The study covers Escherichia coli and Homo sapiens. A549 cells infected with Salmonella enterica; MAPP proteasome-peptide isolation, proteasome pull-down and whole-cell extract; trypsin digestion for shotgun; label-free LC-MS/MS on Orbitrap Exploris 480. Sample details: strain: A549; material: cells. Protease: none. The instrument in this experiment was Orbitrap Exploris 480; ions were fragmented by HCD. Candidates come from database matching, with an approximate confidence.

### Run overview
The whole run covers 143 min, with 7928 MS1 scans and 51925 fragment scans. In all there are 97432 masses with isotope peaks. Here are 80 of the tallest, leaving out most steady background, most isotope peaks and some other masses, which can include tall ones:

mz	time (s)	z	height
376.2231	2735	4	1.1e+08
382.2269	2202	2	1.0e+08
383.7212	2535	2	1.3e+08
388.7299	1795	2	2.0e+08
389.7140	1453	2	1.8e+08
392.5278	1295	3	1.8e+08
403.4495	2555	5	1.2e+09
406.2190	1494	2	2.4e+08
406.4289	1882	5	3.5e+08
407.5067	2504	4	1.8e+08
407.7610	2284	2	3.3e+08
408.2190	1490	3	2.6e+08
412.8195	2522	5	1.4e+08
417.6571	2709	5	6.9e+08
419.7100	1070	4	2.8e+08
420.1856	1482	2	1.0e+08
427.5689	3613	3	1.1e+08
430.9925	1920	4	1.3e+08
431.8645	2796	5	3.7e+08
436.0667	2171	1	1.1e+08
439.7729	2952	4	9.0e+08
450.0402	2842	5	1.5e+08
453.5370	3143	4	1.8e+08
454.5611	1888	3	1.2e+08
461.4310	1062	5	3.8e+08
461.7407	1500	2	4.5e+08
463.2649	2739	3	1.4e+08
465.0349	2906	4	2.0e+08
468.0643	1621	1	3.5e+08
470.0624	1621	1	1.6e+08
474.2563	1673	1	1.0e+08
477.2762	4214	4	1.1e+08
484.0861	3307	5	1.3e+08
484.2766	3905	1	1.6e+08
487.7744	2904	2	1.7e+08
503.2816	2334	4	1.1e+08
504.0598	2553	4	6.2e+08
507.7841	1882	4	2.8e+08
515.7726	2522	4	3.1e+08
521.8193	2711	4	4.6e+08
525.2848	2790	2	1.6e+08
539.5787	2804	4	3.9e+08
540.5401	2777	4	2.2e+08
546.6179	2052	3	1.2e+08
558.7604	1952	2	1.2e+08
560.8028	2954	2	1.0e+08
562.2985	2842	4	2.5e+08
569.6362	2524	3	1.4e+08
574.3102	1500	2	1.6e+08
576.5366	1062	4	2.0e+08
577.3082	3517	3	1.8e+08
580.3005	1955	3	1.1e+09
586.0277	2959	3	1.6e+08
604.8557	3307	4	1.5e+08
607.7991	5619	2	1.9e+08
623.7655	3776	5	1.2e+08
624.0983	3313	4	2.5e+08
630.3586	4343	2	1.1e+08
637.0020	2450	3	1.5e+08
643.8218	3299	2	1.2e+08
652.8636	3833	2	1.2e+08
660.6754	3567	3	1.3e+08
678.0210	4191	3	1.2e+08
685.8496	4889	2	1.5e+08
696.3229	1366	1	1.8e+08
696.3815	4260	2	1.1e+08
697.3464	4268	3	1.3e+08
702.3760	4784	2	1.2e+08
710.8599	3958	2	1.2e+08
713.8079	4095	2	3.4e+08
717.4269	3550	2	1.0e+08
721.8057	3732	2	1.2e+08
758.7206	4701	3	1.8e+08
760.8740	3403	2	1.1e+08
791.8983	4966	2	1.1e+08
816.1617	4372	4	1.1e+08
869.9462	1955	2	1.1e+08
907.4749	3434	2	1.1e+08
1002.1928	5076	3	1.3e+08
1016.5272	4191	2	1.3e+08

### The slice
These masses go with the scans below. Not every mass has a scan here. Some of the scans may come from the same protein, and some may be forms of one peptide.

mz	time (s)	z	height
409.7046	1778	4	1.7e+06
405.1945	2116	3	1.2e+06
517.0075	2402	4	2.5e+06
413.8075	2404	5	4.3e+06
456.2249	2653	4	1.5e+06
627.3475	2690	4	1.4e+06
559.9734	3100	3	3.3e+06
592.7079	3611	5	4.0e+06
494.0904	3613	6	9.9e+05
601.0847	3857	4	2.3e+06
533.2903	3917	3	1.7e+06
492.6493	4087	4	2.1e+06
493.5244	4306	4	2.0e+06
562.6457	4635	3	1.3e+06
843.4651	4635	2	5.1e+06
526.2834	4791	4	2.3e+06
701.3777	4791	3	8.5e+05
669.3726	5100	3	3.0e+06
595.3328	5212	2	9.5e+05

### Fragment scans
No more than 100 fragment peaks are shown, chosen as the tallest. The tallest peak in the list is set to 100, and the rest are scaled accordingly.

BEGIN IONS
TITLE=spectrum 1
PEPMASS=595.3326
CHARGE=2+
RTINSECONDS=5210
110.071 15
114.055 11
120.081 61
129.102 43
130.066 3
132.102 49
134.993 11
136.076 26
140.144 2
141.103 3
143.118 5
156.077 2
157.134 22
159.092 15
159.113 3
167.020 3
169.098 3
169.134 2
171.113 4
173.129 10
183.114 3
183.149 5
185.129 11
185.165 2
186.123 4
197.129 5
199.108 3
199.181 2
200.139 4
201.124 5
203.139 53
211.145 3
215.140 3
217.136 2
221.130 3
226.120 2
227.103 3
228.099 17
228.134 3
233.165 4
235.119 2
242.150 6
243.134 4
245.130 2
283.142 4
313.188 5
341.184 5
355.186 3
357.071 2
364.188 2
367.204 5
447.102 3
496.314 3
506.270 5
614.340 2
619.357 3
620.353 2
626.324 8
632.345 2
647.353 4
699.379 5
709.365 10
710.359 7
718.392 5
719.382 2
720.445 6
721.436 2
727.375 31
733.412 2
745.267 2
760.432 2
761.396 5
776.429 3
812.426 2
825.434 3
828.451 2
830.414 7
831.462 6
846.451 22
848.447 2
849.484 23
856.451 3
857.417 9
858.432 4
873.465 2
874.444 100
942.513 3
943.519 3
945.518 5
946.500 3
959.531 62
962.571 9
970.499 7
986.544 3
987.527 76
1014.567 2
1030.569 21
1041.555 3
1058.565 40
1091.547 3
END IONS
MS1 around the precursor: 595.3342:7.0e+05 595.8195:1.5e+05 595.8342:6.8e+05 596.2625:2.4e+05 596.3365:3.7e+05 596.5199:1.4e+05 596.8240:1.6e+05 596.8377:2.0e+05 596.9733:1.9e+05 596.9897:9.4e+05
Peptide: [Acetyl]-ANLERTFIAI
Match probability: 99%
From: Nucleoside diphosphate kinase B (NME2, P22392)
Assigned peaks: 132.102 y1, 203.139 y2, 720.445 y6, 849.484 y7, 962.571 y8, 114.055 b1, 228.099 b2, 341.184 b3, 626.324 b5, 727.375 b6, 364.188 b6²⁺, 874.444 b7, 987.527 b8, 1058.565 b9, 185.129 y2-H2O, 709.365 b6-H2O, 355.186 b6-H2O²⁺, 857.417 b7-NH3, 970.499 b8-NH3, 313.188 a3, 699.379 a6, 846.451 a7, 959.531 a8, 1030.569 a9, 200.139 NL-CO internal, 215.140 LE-CO internal, 228.134 NL internal, 243.134 LE internal, 120.081 immonium F

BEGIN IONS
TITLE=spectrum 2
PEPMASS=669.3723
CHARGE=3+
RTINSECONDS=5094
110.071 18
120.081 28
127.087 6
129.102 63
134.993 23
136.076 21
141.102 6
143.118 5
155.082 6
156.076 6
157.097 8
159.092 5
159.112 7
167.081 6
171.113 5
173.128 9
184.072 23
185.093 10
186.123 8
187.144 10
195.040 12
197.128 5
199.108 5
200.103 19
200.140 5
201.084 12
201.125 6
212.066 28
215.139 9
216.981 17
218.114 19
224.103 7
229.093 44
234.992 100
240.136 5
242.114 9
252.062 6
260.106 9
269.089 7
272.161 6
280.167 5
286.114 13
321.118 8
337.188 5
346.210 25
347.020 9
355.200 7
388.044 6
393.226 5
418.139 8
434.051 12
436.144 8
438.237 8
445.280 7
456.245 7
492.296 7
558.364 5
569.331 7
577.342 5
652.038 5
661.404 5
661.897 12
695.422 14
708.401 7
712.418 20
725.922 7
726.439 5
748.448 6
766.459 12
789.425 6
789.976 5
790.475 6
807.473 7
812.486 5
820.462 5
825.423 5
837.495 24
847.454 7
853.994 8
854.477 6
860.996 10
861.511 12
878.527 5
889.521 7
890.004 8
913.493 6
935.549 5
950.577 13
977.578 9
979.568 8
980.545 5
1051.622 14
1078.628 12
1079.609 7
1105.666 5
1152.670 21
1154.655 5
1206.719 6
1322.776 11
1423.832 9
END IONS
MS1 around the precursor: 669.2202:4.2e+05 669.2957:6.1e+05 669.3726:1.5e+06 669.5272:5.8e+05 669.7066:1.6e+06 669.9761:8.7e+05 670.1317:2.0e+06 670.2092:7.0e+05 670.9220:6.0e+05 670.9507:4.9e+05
Peptide: NNGPSLTGLTTIAAHLVKQA
Match probability: 99%
From: Eukaryotic translation elongation factor 1 epsilon-1 (EEF1E1, O43324)
Assigned peaks: 218.114 y2, 346.210 y3, 445.280 y4, 558.364 y5, 695.422 y6, 766.459 y7, 837.495 y8, 950.577 y9, 1051.622 y10, 1152.670 y11, 1322.776 y13, 661.897 y13²⁺, 1423.832 y14, 712.418 y14²⁺, 812.486 y16²⁺, 860.996 y17²⁺, 889.521 y18²⁺, 229.093 b2, 286.114 b3, 200.103 y2-H2O, 201.084 y2-NH3, 820.462 y8-NH3, 212.066 b2-NH3, 269.089 b3-NH3, 224.103 GPS-H2O internal, 242.114 GPS internal, 272.161 LTG internal, 355.200 GPSL internal, 393.226 IAAH internal, 456.245 PSLTG internal, 569.331 PSLTGL internal, 110.071 immonium H

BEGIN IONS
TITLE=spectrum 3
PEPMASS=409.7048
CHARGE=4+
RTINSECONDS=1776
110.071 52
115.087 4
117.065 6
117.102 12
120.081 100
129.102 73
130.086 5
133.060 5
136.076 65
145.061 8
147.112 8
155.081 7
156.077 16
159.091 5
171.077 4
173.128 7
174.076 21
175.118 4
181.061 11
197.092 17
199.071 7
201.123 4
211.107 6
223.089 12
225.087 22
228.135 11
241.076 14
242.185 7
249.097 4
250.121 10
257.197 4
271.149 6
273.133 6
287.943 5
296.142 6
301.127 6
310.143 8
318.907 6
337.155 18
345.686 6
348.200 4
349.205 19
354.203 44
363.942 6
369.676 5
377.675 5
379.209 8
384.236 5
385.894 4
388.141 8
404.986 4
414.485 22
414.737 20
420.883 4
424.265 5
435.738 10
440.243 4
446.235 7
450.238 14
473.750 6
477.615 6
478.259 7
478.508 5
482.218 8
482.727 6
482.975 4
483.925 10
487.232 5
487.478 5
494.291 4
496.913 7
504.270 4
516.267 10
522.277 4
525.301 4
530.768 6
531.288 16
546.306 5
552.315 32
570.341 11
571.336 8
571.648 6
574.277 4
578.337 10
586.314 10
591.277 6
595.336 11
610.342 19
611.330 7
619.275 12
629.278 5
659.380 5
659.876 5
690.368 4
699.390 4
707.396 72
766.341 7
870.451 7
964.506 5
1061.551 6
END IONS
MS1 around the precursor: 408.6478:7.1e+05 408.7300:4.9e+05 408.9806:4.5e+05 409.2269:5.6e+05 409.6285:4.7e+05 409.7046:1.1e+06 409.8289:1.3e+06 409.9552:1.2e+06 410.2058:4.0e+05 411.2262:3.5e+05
Peptide: FCHIQHYPGIRQH
Match probability: 99%
From: Eukaryotic translation elongation factor 1 epsilon-1 (EEF1E1, O43324)
Assigned peaks: 156.077 y1, 440.243 y3, 610.342 y5, 707.396 y6, 354.203 y6²⁺, 870.451 y7, 435.738 y7²⁺, 504.270 y8²⁺, 496.913 y12³⁺, 388.141 b3, 629.278 b5, 766.341 b6, 690.368 y6-NH3, 345.686 y6-NH3²⁺, 223.089 a2, 379.209 HIQ internal, 424.265 PGIR internal, 482.218 CHIQ internal, 516.267 HIQH internal, 110.071 immonium H, 120.081 immonium F, 136.076 immonium Y

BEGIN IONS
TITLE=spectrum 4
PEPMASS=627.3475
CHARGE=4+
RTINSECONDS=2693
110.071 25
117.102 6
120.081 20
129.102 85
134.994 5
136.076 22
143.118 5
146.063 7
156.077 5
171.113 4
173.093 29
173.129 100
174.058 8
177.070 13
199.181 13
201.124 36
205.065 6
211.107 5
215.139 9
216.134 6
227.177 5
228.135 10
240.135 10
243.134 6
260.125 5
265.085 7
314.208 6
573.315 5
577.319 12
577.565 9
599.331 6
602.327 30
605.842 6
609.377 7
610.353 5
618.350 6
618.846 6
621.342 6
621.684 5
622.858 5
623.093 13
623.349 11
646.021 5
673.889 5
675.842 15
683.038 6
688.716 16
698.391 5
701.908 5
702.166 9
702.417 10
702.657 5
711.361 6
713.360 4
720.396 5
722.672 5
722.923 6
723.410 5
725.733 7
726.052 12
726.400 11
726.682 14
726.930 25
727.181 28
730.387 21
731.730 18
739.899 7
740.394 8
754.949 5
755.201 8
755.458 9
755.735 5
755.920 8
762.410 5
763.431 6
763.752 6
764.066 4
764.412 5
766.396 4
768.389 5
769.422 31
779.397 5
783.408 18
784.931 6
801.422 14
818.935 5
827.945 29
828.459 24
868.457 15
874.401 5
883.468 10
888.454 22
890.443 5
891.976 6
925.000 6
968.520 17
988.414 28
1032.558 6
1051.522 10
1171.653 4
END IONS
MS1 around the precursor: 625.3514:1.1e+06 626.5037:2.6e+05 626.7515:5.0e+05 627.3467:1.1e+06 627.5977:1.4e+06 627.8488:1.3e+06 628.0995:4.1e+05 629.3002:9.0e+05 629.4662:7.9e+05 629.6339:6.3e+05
Peptide: SLLEKSLGLSKGNKYSAQGERQI
Match probability: 99%
From: Eukaryotic translation elongation factor 1 epsilon-1 (EEF1E1, O43324)
Assigned peaks: 602.327 y5, 730.387 y6, 801.422 y7, 888.454 y8, 1051.522 y9, 675.842 y12²⁺, 739.899 y13²⁺, 783.408 y14²⁺, 868.457 y16²⁺, 925.000 y17²⁺, 968.520 y18²⁺, 646.021 y18³⁺, 1032.558 y19²⁺, 688.716 y19³⁺, 731.730 y20³⁺, 769.422 y21³⁺, 577.319 y21⁴⁺, 201.124 b2, 314.208 b3, 243.134 y2-NH3, 713.360 y6-NH3, 173.129 a2, 623.093 precursor-NH3⁴⁺, 136.076 immonium Y, 577.565 y21⁴⁺ iso1, 623.349 precursor-NH3⁴⁺ iso1, 740.394 y13²⁺ iso1

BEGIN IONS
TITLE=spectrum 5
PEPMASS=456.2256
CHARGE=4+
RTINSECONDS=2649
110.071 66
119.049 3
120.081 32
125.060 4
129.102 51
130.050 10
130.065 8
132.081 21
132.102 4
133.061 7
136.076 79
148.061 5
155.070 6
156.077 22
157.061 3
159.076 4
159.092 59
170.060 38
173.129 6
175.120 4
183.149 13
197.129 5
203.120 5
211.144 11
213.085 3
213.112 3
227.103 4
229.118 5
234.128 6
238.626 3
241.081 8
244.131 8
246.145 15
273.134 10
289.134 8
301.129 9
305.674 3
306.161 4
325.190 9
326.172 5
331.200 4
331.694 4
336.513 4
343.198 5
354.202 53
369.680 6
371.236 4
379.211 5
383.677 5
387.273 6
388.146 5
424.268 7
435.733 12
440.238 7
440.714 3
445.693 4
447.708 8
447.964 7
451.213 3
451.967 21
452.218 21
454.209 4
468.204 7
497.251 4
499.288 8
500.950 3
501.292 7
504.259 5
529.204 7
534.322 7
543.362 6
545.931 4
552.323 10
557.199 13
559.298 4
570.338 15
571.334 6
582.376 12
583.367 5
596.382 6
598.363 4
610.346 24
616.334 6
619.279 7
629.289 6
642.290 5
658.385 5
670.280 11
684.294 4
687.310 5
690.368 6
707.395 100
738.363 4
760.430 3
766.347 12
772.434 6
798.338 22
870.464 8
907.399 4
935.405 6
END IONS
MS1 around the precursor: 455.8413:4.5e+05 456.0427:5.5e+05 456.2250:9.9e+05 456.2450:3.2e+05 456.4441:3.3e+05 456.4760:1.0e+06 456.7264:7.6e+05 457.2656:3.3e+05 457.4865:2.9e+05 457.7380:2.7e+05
Against scan 3, the neutral mass is about 186.08 Da heavier. Shared peaks include scan 3's y1, y3, y5, y6, y6²⁺, y7, y7²⁺ and y8²⁺.
Peptide: WFCHIQHYPGIRQH
Match probability: 99%
From: Eukaryotic translation elongation factor 1 epsilon-1 (EEF1E1, O43324)
Assigned peaks: 156.077 y1, 440.238 y3, 610.346 y5, 305.674 y5²⁺, 707.395 y6, 354.202 y6²⁺, 870.464 y7, 435.733 y7²⁺, 504.259 y8²⁺, 336.513 y8³⁺, 545.931 y13³⁺, 687.310 b5, 690.368 y6-NH3, 798.338 b6-NH3, 935.405 b7-NH3, 468.204 b7-NH3²⁺, 306.161 a2, 451.967 precursor-NH3⁴⁺, 273.134 HY-CO internal, 301.129 HY internal, 379.211 HIQ internal, 388.146 FCH internal, 424.268 PGIR internal, 552.323 PGIRQ internal, 110.071 immonium H, 120.081 immonium F, 136.076 immonium Y, 159.092 immonium W, 452.218 precursor-NH3⁴⁺ iso1

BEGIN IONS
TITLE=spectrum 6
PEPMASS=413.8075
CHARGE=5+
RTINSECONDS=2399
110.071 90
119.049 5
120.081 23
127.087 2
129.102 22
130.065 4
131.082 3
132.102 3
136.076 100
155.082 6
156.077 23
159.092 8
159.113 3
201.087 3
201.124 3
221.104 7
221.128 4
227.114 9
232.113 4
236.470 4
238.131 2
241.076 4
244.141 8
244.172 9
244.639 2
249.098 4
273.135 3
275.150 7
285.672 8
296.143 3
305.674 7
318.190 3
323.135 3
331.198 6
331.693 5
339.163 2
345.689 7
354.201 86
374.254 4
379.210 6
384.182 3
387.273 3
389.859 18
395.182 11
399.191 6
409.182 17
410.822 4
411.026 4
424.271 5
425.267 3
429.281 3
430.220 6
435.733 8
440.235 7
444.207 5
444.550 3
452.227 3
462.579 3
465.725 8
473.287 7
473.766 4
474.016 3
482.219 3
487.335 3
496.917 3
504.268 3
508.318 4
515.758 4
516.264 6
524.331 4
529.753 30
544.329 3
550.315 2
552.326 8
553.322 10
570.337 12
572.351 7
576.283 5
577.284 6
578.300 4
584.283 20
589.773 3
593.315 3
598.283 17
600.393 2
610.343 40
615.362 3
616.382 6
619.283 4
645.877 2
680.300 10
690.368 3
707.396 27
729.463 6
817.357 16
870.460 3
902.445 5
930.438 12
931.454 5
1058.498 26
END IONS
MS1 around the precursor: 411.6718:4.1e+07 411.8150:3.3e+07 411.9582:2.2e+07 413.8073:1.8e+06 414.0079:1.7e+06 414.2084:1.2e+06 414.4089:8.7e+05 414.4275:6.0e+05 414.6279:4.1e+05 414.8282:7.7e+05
Relative to scan 5, this peptide measures about 243.13 Da heavier. The peaks in common include that scan's y3, y5, y5²⁺, y6, y6²⁺, y7, y7²⁺ and y8²⁺. Moved by the same mass: scan 5's b5 to 930.438 (b7 here).
Peptide: SRWFCHIQHYPGIRQH
Match probability: 99%
From: Eukaryotic translation elongation factor 1 epsilon-1 (EEF1E1, O43324)
Assigned peaks: 156.077 y1, 440.235 y3, 553.322 y4, 610.343 y5, 305.674 y5²⁺, 707.396 y6, 354.201 y6²⁺, 236.470 y6³⁺, 870.460 y7, 435.733 y7²⁺, 504.268 y8²⁺, 462.579 y11³⁺, 496.917 y12³⁺, 244.141 b2, 430.220 b3, 577.284 b4, 680.300 b5, 817.357 b6, 409.182 b6²⁺, 930.438 b7, 465.725 b7²⁺, 1058.498 b8, 529.753 b8²⁺, 598.283 b9²⁺, 399.191 b9³⁺, 593.315 y5-NH3, 690.368 y6-NH3, 345.689 y6-NH3²⁺, 227.114 b2-NH3, 589.773 b9-NH3²⁺, 902.445 a7, 127.087 PG-CO internal, 155.082 PG internal, 241.076 CH internal, 379.210 HIQ internal, 482.219 CHIQ internal, 552.326 PGIRQ internal, 110.071 immonium H, 120.081 immonium F, 136.076 immonium Y, 159.092 immonium W

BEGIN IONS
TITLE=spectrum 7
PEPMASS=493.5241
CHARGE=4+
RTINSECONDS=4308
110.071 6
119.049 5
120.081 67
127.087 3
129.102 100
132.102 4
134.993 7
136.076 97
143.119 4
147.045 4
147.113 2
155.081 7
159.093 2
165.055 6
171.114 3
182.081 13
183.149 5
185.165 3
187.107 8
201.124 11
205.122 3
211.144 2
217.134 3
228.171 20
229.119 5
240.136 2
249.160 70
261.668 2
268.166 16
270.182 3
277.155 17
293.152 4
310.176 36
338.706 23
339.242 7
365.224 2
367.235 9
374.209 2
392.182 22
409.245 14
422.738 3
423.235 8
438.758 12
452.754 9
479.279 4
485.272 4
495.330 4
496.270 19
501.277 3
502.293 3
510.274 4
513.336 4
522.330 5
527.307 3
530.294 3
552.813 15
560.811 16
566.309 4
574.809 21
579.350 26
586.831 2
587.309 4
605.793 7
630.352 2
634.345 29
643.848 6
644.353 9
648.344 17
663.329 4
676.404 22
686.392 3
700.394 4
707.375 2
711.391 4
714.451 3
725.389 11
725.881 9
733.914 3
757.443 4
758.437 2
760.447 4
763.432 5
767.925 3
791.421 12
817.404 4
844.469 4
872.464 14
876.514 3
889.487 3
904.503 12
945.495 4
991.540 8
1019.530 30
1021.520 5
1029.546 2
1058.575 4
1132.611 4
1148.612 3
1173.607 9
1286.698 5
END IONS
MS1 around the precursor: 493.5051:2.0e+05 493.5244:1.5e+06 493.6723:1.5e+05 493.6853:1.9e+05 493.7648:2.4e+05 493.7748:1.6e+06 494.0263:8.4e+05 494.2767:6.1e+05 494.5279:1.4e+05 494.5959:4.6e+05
Peptide: YIDLKDRPFFPGLVKY
Match probability: 99%
From: Nucleoside diphosphate kinase B (NME2, P22392) (or a close relative)
Assigned peaks: 182.081 y1, 310.176 y2, 409.245 y3, 522.330 y4, 261.668 y4²⁺, 579.350 y5, 676.404 y6, 338.706 y6²⁺, 733.914 y12²⁺, 527.307 y13³⁺, 277.155 b2, 392.182 b3, 452.754 b7²⁺, 501.277 b8²⁺, 1148.612 b9, 574.809 b9²⁺, 648.344 b10²⁺, 725.389 b12²⁺, 293.152 y2-NH3, 249.160 a2, 127.087 PG-CO internal, 143.119 GL-CO internal, 155.081 PG internal, 171.114 GL internal, 201.124 ID-CO internal, 228.171 VK internal, 229.119 ID internal, 268.166 PGL internal, 270.182 GLV internal, 367.235 PGLV internal, 495.330 PGLVK internal, 120.081 immonium F, 136.076 immonium Y

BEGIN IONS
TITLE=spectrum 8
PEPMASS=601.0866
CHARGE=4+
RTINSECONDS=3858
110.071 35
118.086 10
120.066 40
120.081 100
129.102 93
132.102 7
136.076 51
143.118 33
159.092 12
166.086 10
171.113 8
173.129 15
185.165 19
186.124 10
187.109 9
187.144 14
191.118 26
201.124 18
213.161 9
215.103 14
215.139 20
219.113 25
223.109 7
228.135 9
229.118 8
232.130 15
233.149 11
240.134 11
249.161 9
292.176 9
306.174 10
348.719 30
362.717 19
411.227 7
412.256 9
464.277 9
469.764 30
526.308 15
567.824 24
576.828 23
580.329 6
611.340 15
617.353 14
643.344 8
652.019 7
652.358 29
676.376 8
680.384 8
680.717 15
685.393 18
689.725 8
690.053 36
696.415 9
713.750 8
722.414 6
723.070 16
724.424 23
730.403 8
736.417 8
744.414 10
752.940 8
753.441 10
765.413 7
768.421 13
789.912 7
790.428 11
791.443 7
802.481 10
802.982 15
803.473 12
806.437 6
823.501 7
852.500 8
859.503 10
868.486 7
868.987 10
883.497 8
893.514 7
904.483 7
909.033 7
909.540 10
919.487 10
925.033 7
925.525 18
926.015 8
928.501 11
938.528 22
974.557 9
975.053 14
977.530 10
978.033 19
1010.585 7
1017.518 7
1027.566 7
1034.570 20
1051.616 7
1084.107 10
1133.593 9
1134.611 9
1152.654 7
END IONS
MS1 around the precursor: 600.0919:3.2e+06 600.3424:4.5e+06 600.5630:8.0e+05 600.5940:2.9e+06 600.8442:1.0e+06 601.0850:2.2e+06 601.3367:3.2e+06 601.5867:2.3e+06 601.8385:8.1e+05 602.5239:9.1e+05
Peptide: GLHRFIVDLTVQEKEKYLNV
Match probability: 99%
From: Eukaryotic translation elongation factor 1 epsilon-1 (EEF1E1, O43324)
Assigned peaks: 118.086 y1, 232.130 y2, 765.413 y6, 893.514 y7, 789.912 y13²⁺, 744.414 y18³⁺, 171.113 b2, 464.277 b4, 611.340 b5, 306.174 b5²⁺, 724.424 b6, 362.717 b6²⁺, 823.501 b7, 412.256 b7²⁺, 938.528 b8, 469.764 b8²⁺, 1051.616 b9, 526.308 b9²⁺, 1152.654 b10, 576.828 b10²⁺, 883.497 b15²⁺, 215.103 y2-NH3, 1133.593 y9-NH3, 1034.570 b9-NH3, 567.824 b10-H2O²⁺, 617.353 b11-H2O²⁺, 143.118 a2, 110.071 immonium H, 120.081 immonium F, 136.076 immonium Y

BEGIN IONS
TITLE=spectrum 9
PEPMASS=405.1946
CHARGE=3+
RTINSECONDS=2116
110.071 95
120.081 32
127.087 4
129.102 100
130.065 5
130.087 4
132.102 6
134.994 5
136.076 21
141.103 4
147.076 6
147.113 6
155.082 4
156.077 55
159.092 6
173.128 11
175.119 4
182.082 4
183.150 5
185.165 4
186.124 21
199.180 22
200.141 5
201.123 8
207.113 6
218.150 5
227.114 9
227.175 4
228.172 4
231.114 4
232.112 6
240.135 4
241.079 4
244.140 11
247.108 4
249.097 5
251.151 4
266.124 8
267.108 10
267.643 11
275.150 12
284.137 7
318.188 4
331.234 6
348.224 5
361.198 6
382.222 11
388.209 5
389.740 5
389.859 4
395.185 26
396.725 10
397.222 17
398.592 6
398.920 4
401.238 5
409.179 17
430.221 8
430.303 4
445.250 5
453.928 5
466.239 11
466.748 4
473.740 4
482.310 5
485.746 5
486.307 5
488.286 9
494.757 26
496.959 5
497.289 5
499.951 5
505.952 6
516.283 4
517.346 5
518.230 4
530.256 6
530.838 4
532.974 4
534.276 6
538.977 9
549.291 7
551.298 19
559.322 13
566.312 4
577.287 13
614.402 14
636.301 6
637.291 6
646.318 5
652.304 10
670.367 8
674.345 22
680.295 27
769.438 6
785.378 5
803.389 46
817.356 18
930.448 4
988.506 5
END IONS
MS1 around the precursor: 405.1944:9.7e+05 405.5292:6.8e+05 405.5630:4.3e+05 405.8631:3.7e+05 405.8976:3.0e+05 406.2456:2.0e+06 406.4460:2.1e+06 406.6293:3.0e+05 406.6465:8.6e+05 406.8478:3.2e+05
Relative to scan 6, the neutral mass is about 851.44 Da lighter. The peaks in common include scan 6's b2, b3, b4, b5, b6, b6²⁺, b7 and y1.
Peptide: SRWFCHIQH
Match probability: 99%
From: Eukaryotic translation elongation factor 1 epsilon-1 (EEF1E1, O43324)
Assigned peaks: 156.077 y1, 284.137 y2, 397.222 y3, 534.276 y4, 267.643 y4²⁺, 637.291 y5, 244.140 b2, 430.221 b3, 577.287 b4, 680.295 b5, 817.356 b6, 409.179 b6²⁺, 930.448 b7, 266.124 y2-H2O, 267.108 y2-NH3, 227.114 b2-NH3, 549.291 a4, 652.304 a5, 110.071 immonium H, 120.081 immonium F, 159.092 immonium W

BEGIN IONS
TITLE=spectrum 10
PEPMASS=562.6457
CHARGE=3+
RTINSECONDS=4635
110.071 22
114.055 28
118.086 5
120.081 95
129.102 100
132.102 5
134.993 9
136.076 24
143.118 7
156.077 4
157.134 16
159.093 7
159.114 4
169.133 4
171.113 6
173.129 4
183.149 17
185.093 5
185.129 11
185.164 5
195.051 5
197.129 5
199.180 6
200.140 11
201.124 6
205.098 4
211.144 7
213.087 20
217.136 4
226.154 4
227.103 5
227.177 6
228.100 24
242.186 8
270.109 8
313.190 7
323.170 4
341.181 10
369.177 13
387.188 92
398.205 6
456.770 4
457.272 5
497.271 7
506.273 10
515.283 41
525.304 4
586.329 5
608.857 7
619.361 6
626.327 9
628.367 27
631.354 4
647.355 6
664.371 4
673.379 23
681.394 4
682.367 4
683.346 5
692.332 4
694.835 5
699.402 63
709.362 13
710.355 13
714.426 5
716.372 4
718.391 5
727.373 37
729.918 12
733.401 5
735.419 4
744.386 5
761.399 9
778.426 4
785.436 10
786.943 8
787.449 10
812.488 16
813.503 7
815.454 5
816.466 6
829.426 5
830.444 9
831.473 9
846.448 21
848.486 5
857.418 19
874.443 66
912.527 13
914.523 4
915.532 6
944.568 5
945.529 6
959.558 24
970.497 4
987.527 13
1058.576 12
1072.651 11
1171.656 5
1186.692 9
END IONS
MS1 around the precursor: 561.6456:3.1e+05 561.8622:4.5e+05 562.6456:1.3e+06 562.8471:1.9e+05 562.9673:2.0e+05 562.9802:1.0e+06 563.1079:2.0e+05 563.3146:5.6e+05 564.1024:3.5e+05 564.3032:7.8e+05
Against scan 1, this peptide measures about 496.26 Da heavier. The peaks in common include scan 1's b1, b2, b3, b5, b6, b7 and b8. Shifted by that mass: scan 1's y1 to 628.367 (y6 here), y2 to 699.402 (y7 here).
Peptide: [Acetyl]-ANLERTFIAIKPDGV
Match probability: 99%
From: Nucleoside diphosphate kinase B (NME2, P22392)
Assigned peaks: 118.086 y1, 387.188 y4, 515.283 y5, 628.367 y6, 699.402 y7, 812.488 y8, 959.558 y9, 608.857 y11²⁺, 673.379 y12²⁺, 729.918 y13²⁺, 786.943 y14²⁺, 114.055 b1, 228.100 b2, 341.181 b3, 626.327 b5, 727.373 b6, 874.443 b7, 987.527 b8, 1171.656 b10, 586.329 b10²⁺, 369.177 y4-H2O, 497.271 y5-H2O, 681.394 y7-H2O, 664.371 y12-H2O²⁺, 778.426 y14-NH3²⁺, 323.170 b3-H2O, 709.362 b6-H2O, 857.418 b7-NH3, 970.497 b8-NH3, 313.190 a3, 846.448 a7, 157.134 IA-CO internal, 185.093 PD-CO internal, 185.129 IA internal, 213.087 PD internal, 226.154 KP internal, 242.186 IK internal, 270.109 PDG internal, 398.205 KPDG internal, 120.081 immonium F, 787.449 y14²⁺ iso1

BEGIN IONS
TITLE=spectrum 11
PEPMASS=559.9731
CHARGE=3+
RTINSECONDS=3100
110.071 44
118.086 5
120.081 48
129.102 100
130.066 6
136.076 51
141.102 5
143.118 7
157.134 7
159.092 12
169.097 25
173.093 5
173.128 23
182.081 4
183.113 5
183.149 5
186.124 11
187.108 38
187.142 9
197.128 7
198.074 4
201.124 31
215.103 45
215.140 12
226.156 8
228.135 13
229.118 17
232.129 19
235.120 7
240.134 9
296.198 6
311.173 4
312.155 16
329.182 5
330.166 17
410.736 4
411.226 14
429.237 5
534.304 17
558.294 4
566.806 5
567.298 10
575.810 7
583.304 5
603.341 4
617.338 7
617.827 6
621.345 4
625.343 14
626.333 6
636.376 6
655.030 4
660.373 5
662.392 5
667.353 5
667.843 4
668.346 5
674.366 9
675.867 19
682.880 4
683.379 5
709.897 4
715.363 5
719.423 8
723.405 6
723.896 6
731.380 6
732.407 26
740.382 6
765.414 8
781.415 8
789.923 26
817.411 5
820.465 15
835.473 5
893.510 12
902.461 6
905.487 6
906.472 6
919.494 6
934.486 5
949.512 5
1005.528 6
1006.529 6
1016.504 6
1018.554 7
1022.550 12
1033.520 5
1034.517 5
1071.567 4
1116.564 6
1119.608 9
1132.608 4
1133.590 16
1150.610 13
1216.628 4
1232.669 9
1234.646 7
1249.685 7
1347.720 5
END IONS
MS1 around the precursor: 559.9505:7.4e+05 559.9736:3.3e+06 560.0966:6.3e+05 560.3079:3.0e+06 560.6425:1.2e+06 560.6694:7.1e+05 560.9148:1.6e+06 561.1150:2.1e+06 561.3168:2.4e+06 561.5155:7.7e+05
Against scan 8, the neutral mass is about 723.42 Da lighter. The peaks in common include that scan's y1, y2, y6, y7 and y13²⁺. Moved by the same mass: scan 8's b8 to 215.103 (b2 here), b10 to 429.237 (b4 here).
Peptide: VDLTVQEKEKYLNV
Match probability: 99%
From: Eukaryotic translation elongation factor 1 epsilon-1 (EEF1E1, O43324)
Assigned peaks: 118.086 y1, 232.129 y2, 636.376 y5, 765.414 y6, 893.510 y7, 1022.550 y8, 1150.610 y9, 575.810 y9²⁺, 1249.685 y10, 625.343 y10²⁺, 675.867 y11²⁺, 732.407 y12²⁺, 789.923 y13²⁺, 215.103 b2, 429.237 b4, 667.353 b11²⁺, 723.896 b12²⁺, 1005.528 y8-NH3, 1132.608 y9-H2O, 1133.590 y9-NH3, 566.806 y9-H2O²⁺, 567.298 y9-NH3²⁺, 723.405 y12-H2O²⁺, 781.415 y13-NH3²⁺, 411.226 b4-H2O, 187.108 a2, 311.173 TVQ-H2O internal, 312.155 DLT-H2O internal, 329.182 TVQ internal, 330.166 DLT internal, 136.076 immonium Y, 1006.529 y8-NH3 iso1

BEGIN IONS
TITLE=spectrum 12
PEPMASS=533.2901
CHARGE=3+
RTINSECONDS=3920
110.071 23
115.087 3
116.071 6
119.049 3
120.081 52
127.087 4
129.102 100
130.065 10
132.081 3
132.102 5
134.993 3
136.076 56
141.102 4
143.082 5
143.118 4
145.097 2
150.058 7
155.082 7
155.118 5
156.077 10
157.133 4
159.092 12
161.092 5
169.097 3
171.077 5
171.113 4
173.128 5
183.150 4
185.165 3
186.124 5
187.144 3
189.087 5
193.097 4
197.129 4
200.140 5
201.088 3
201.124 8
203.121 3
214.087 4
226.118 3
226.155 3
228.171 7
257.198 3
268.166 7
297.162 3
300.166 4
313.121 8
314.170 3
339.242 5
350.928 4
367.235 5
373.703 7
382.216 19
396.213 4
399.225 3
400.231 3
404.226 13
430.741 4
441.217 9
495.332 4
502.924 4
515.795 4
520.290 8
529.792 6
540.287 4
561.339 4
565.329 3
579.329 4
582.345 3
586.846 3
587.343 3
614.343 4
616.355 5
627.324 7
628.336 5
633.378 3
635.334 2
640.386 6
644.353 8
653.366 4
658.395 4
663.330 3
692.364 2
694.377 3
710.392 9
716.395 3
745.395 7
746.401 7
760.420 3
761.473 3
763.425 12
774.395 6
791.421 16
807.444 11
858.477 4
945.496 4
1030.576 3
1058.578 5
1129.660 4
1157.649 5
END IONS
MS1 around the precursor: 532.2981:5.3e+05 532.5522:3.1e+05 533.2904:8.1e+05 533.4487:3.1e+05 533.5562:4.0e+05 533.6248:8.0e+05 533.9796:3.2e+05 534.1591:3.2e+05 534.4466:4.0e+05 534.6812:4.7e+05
Peptide: KDRPFFPGLVKYM
Match probability: 99%
From: Nucleoside diphosphate kinase B (NME2, P22392) (or a close relative)
Assigned peaks: 150.058 y1, 313.121 y2, 441.217 y3, 540.287 y4, 653.366 y5, 710.392 y6, 807.444 y7, 404.226 y7²⁺, 400.231 b3, 644.353 b5, 791.421 b6, 396.213 b6²⁺, 945.496 b8, 1058.578 b9, 529.792 b9²⁺, 1157.649 b10, 579.329 b10²⁺, 226.118 b2-H2O, 382.216 b3-H2O, 627.324 b5-NH3, 314.170 b5-NH3²⁺, 774.395 b6-NH3, 716.395 b12-NH3²⁺, 616.355 a5, 763.425 a6, 1129.660 a10, 268.166 PGL internal, 367.235 PGLV internal, 495.332 PGLVK internal, 658.395 PGLVKY internal, 120.081 immonium F, 136.076 immonium Y

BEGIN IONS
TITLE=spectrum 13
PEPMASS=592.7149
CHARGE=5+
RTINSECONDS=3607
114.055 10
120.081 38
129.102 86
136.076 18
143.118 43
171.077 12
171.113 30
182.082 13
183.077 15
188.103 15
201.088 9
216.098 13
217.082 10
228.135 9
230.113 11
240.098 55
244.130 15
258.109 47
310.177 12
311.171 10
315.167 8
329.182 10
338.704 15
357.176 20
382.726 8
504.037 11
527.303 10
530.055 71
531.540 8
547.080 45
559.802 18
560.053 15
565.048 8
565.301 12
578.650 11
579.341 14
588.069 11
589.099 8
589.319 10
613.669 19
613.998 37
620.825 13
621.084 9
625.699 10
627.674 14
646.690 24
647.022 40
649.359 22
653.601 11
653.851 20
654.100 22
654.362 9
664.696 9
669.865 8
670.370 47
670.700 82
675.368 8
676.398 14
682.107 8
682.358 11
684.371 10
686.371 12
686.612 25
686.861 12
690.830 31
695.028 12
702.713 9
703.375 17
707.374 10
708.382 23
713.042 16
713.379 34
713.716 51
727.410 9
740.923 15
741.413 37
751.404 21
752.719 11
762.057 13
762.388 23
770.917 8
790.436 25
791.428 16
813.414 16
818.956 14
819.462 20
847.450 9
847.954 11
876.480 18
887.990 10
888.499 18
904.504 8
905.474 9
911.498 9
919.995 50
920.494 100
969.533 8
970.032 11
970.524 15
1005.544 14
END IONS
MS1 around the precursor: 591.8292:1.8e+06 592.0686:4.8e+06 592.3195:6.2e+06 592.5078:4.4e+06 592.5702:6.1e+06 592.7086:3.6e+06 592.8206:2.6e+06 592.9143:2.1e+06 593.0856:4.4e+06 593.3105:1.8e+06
Against scan 7, the neutral mass is about 988.47 Da heavier. The peaks in common include scan 7's y1, y2, y5, y6, y6²⁺ and y13³⁺.
Peptide: SEEHLKQHYIDLKDRPFFPGLVKY
Match probability: 90%
From: Nucleoside diphosphate kinase B (NME2, P22392) (or a close relative)
Assigned peaks: 182.082 y1, 310.177 y2, 579.341 y5, 676.398 y6, 338.704 y6²⁺, 970.524 y8, 669.865 y11²⁺, 527.303 y13³⁺, 847.954 y14²⁺, 904.504 y15²⁺, 703.375 y17³⁺, 217.082 b2, 690.830 b11²⁺, 713.042 b17³⁺, 762.057 b18³⁺, 813.414 b20³⁺, 589.319 precursor-NH3⁵⁺, 120.081 immonium F, 136.076 immonium Y, 713.379 b17³⁺ iso1, 713.716 b17³⁺ iso2, 762.388 b18³⁺ iso1

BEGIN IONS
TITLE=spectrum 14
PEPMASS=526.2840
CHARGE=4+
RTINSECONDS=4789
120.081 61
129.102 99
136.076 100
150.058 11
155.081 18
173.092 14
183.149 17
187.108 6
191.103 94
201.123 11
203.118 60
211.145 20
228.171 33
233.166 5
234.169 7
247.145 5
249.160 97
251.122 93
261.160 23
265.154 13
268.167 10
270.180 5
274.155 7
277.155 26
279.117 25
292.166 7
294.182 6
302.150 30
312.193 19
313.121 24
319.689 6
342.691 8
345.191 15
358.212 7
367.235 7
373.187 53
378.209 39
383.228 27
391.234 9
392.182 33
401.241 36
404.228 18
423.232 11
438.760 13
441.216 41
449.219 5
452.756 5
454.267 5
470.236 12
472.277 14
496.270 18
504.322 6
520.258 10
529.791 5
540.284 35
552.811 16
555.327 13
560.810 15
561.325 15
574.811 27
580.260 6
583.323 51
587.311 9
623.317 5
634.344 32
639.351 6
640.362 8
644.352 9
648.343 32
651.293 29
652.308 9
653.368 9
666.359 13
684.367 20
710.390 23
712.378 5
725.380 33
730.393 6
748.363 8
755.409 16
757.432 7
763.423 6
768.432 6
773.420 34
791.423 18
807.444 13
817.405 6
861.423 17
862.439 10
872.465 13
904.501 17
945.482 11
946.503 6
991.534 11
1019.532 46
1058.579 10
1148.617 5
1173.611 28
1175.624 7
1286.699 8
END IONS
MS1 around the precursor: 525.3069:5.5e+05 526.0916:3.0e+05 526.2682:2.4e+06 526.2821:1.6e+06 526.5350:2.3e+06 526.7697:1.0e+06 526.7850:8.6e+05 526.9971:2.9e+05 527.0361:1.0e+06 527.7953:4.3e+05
Against scan 7, this peptide measures about 131.04 Da heavier. Shared peaks include scan 7's b2, b3, b9, b9²⁺, b10²⁺ and b12²⁺. Shifted by that mass: scan 7's y1 to 313.121 (y2 here), y2 to 441.216 (y3 here), y3 to 540.284 (y4 here), y4 to 653.368 (y5 here), y5 to 710.390 (y6 here).
Peptide: YIDLKDRPFFPGLVKYM
Match probability: 99%
From: Nucleoside diphosphate kinase B (NME2, P22392) (or a close relative)
Assigned peaks: 150.058 y1, 313.121 y2, 441.216 y3, 540.284 y4, 653.368 y5, 710.390 y6, 807.444 y7, 404.228 y7²⁺, 277.155 b2, 392.182 b3, 1148.617 b9, 574.811 b9²⁺, 648.343 b10²⁺, 725.380 b12²⁺, 249.160 a2, 268.167 PGL internal, 270.180 GLV internal, 302.150 FPG internal, 367.235 PGLV internal, 391.234 VKY internal, 449.219 FFPG internal, 504.322 LVKY internal, 120.081 immonium F, 136.076 immonium Y
Another precursor seems to contribute: FMPGFAPLTA (2+, m/z 526.27): 191.103 y2, 279.117 b2, 401.241 y4, 472.277 y5, 580.260 b5, 651.293 b6, 773.420 y8

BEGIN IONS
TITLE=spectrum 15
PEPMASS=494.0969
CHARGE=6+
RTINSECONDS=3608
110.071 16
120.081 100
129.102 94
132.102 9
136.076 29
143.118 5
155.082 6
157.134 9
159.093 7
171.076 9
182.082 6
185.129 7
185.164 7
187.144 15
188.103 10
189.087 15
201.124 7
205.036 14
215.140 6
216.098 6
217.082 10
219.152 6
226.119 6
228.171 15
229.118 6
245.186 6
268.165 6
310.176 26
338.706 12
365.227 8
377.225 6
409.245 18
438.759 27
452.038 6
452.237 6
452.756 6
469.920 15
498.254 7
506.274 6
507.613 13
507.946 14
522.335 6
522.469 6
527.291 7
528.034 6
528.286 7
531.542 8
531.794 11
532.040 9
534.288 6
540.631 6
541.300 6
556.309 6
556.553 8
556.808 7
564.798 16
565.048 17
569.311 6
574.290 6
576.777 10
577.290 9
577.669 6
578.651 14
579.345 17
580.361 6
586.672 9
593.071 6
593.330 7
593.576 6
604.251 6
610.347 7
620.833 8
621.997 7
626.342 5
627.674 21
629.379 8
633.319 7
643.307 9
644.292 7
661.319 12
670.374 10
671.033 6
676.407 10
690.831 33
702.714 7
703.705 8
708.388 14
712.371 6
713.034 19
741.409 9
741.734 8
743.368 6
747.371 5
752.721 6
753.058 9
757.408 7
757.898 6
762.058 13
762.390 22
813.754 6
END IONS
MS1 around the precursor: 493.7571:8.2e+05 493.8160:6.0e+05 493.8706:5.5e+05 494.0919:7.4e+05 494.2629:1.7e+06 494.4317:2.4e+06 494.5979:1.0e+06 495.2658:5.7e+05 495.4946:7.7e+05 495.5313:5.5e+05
Same neutral mass as scan 13, in a different charge state and at about the same time. Recurring here: scan 13's b11²⁺, b17³⁺, b18³⁺, y1, y2, y5, y6 and y6²⁺.
Peptide: SEEHLKQHYIDLKDRPFFPGLVKY
Match probability: 99%
From: Nucleoside diphosphate kinase B (NME2, P22392) (or a close relative)
Assigned peaks: 182.082 y1, 310.176 y2, 409.245 y3, 522.335 y4, 579.345 y5, 676.407 y6, 338.706 y6²⁺, 217.082 b2, 576.777 b9²⁺, 633.319 b10²⁺, 690.831 b11²⁺, 747.371 b12²⁺, 713.034 b17³⁺, 762.058 b18³⁺, 189.087 a2, 268.165 PGL internal, 110.071 immonium H, 120.081 immonium F, 136.076 immonium Y, 762.390 b18³⁺ iso1

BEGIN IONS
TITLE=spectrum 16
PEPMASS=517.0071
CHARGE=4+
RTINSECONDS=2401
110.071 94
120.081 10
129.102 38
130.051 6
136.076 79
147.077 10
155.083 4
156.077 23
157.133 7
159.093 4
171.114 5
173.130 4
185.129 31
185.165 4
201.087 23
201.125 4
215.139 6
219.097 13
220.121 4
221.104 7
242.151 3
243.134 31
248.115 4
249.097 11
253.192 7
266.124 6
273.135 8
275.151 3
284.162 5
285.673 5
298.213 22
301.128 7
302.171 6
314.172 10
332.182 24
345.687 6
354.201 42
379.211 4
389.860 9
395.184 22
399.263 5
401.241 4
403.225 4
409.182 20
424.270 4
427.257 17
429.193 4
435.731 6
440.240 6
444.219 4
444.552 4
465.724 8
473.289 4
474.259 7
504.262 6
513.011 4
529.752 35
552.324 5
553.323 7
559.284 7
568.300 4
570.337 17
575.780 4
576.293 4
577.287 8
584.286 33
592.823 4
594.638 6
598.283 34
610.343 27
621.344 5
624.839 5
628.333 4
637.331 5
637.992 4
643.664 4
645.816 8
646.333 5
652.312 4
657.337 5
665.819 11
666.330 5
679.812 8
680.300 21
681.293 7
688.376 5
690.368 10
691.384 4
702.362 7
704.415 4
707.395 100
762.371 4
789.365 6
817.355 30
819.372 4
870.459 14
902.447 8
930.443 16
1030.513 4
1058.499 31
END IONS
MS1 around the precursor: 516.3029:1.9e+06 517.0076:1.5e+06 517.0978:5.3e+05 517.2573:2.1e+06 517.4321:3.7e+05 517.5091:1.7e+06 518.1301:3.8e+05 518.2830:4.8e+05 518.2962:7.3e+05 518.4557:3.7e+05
Same neutral mass as scan 6, at another charge and at about the same time. Shared peaks include that scan's y3, y4, y5, y6, y6²⁺, y7, y7²⁺ and y8²⁺.
Peptide: SRWFCHIQHYPGIRQH
Match probability: 99%
From: Eukaryotic translation elongation factor 1 epsilon-1 (EEF1E1, O43324)
Assigned peaks: 156.077 y1, 440.240 y3, 553.323 y4, 610.343 y5, 707.395 y6, 354.201 y6²⁺, 870.459 y7, 435.731 y7²⁺, 504.262 y8²⁺, 568.300 y9²⁺, 624.839 y10²⁺, 577.287 b4, 680.300 b5, 817.355 b6, 409.182 b6²⁺, 930.443 b7, 465.724 b7²⁺, 1058.499 b8, 529.752 b8²⁺, 598.283 b9²⁺, 679.812 b10²⁺, 594.638 b14³⁺, 266.124 y2-H2O, 690.368 y6-NH3, 345.687 y6-NH3²⁺, 559.284 b4-H2O, 789.365 a6, 902.447 a7, 155.083 PG internal, 171.114 GI internal, 242.151 IQ internal, 273.135 HY-CO internal, 301.128 HY internal, 379.211 HIQ internal, 424.270 PGIR internal, 552.324 PGIRQ internal, 110.071 immonium H, 120.081 immonium F, 136.076 immonium Y, 159.093 immonium W

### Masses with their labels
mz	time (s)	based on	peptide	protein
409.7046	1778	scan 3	FCHIQHYPGIRQH	EEF1E1
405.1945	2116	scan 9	SRWFCHIQH	EEF1E1
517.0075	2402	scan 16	SRWFCHIQHYPGIRQH	EEF1E1
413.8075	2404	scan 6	SRWFCHIQHYPGIRQH	EEF1E1
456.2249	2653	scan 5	WFCHIQHYPGIRQH	EEF1E1
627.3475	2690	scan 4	SLLEKSLGLSKGNKYSAQGERQI	EEF1E1
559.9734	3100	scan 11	VDLTVQEKEKYLNV	EEF1E1
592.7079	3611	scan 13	SEEHLKQHYIDLKDRPFFPGLVKY	NME2 (or a close relative)
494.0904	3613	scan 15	SEEHLKQHYIDLKDRPFFPGLVKY	NME2 (or a close relative)
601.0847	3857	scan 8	GLHRFIVDLTVQEKEKYLNV	EEF1E1
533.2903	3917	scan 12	KDRPFFPGLVKYM	NME2 (or a close relative)
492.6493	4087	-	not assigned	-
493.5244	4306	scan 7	YIDLKDRPFFPGLVKY	NME2 (or a close relative)
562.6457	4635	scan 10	[Acetyl]-ANLERTFIAIKPDGV	NME2
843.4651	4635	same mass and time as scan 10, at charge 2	[Acetyl]-ANLERTFIAIKPDGV	NME2
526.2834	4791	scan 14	YIDLKDRPFFPGLVKYM	NME2 (or a close relative)
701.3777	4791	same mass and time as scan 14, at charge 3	YIDLKDRPFFPGLVKYM	NME2 (or a close relative)
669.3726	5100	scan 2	NNGPSLTGLTTIAAHLVKQA	EEF1E1
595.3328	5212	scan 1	[Acetyl]-ANLERTFIAI	NME2

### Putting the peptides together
- Scans 1, 7, 10, 12, 13, 14 and 15: 6 peptides of Nucleoside diphosphate kinase B (NME2, P22392). These scans cover residues 2-16 and 44-68 of its 152 residues. 4 of the peptides could also come from a close relative.
- Scans 2, 3, 4, 5, 6, 8, 9, 11 and 16: 8 peptides of Eukaryotic translation elongation factor 1 epsilon-1 (EEF1E1, O43324). These scans cover residues 8-30, 36-55 and 123-158 of its 174 residues.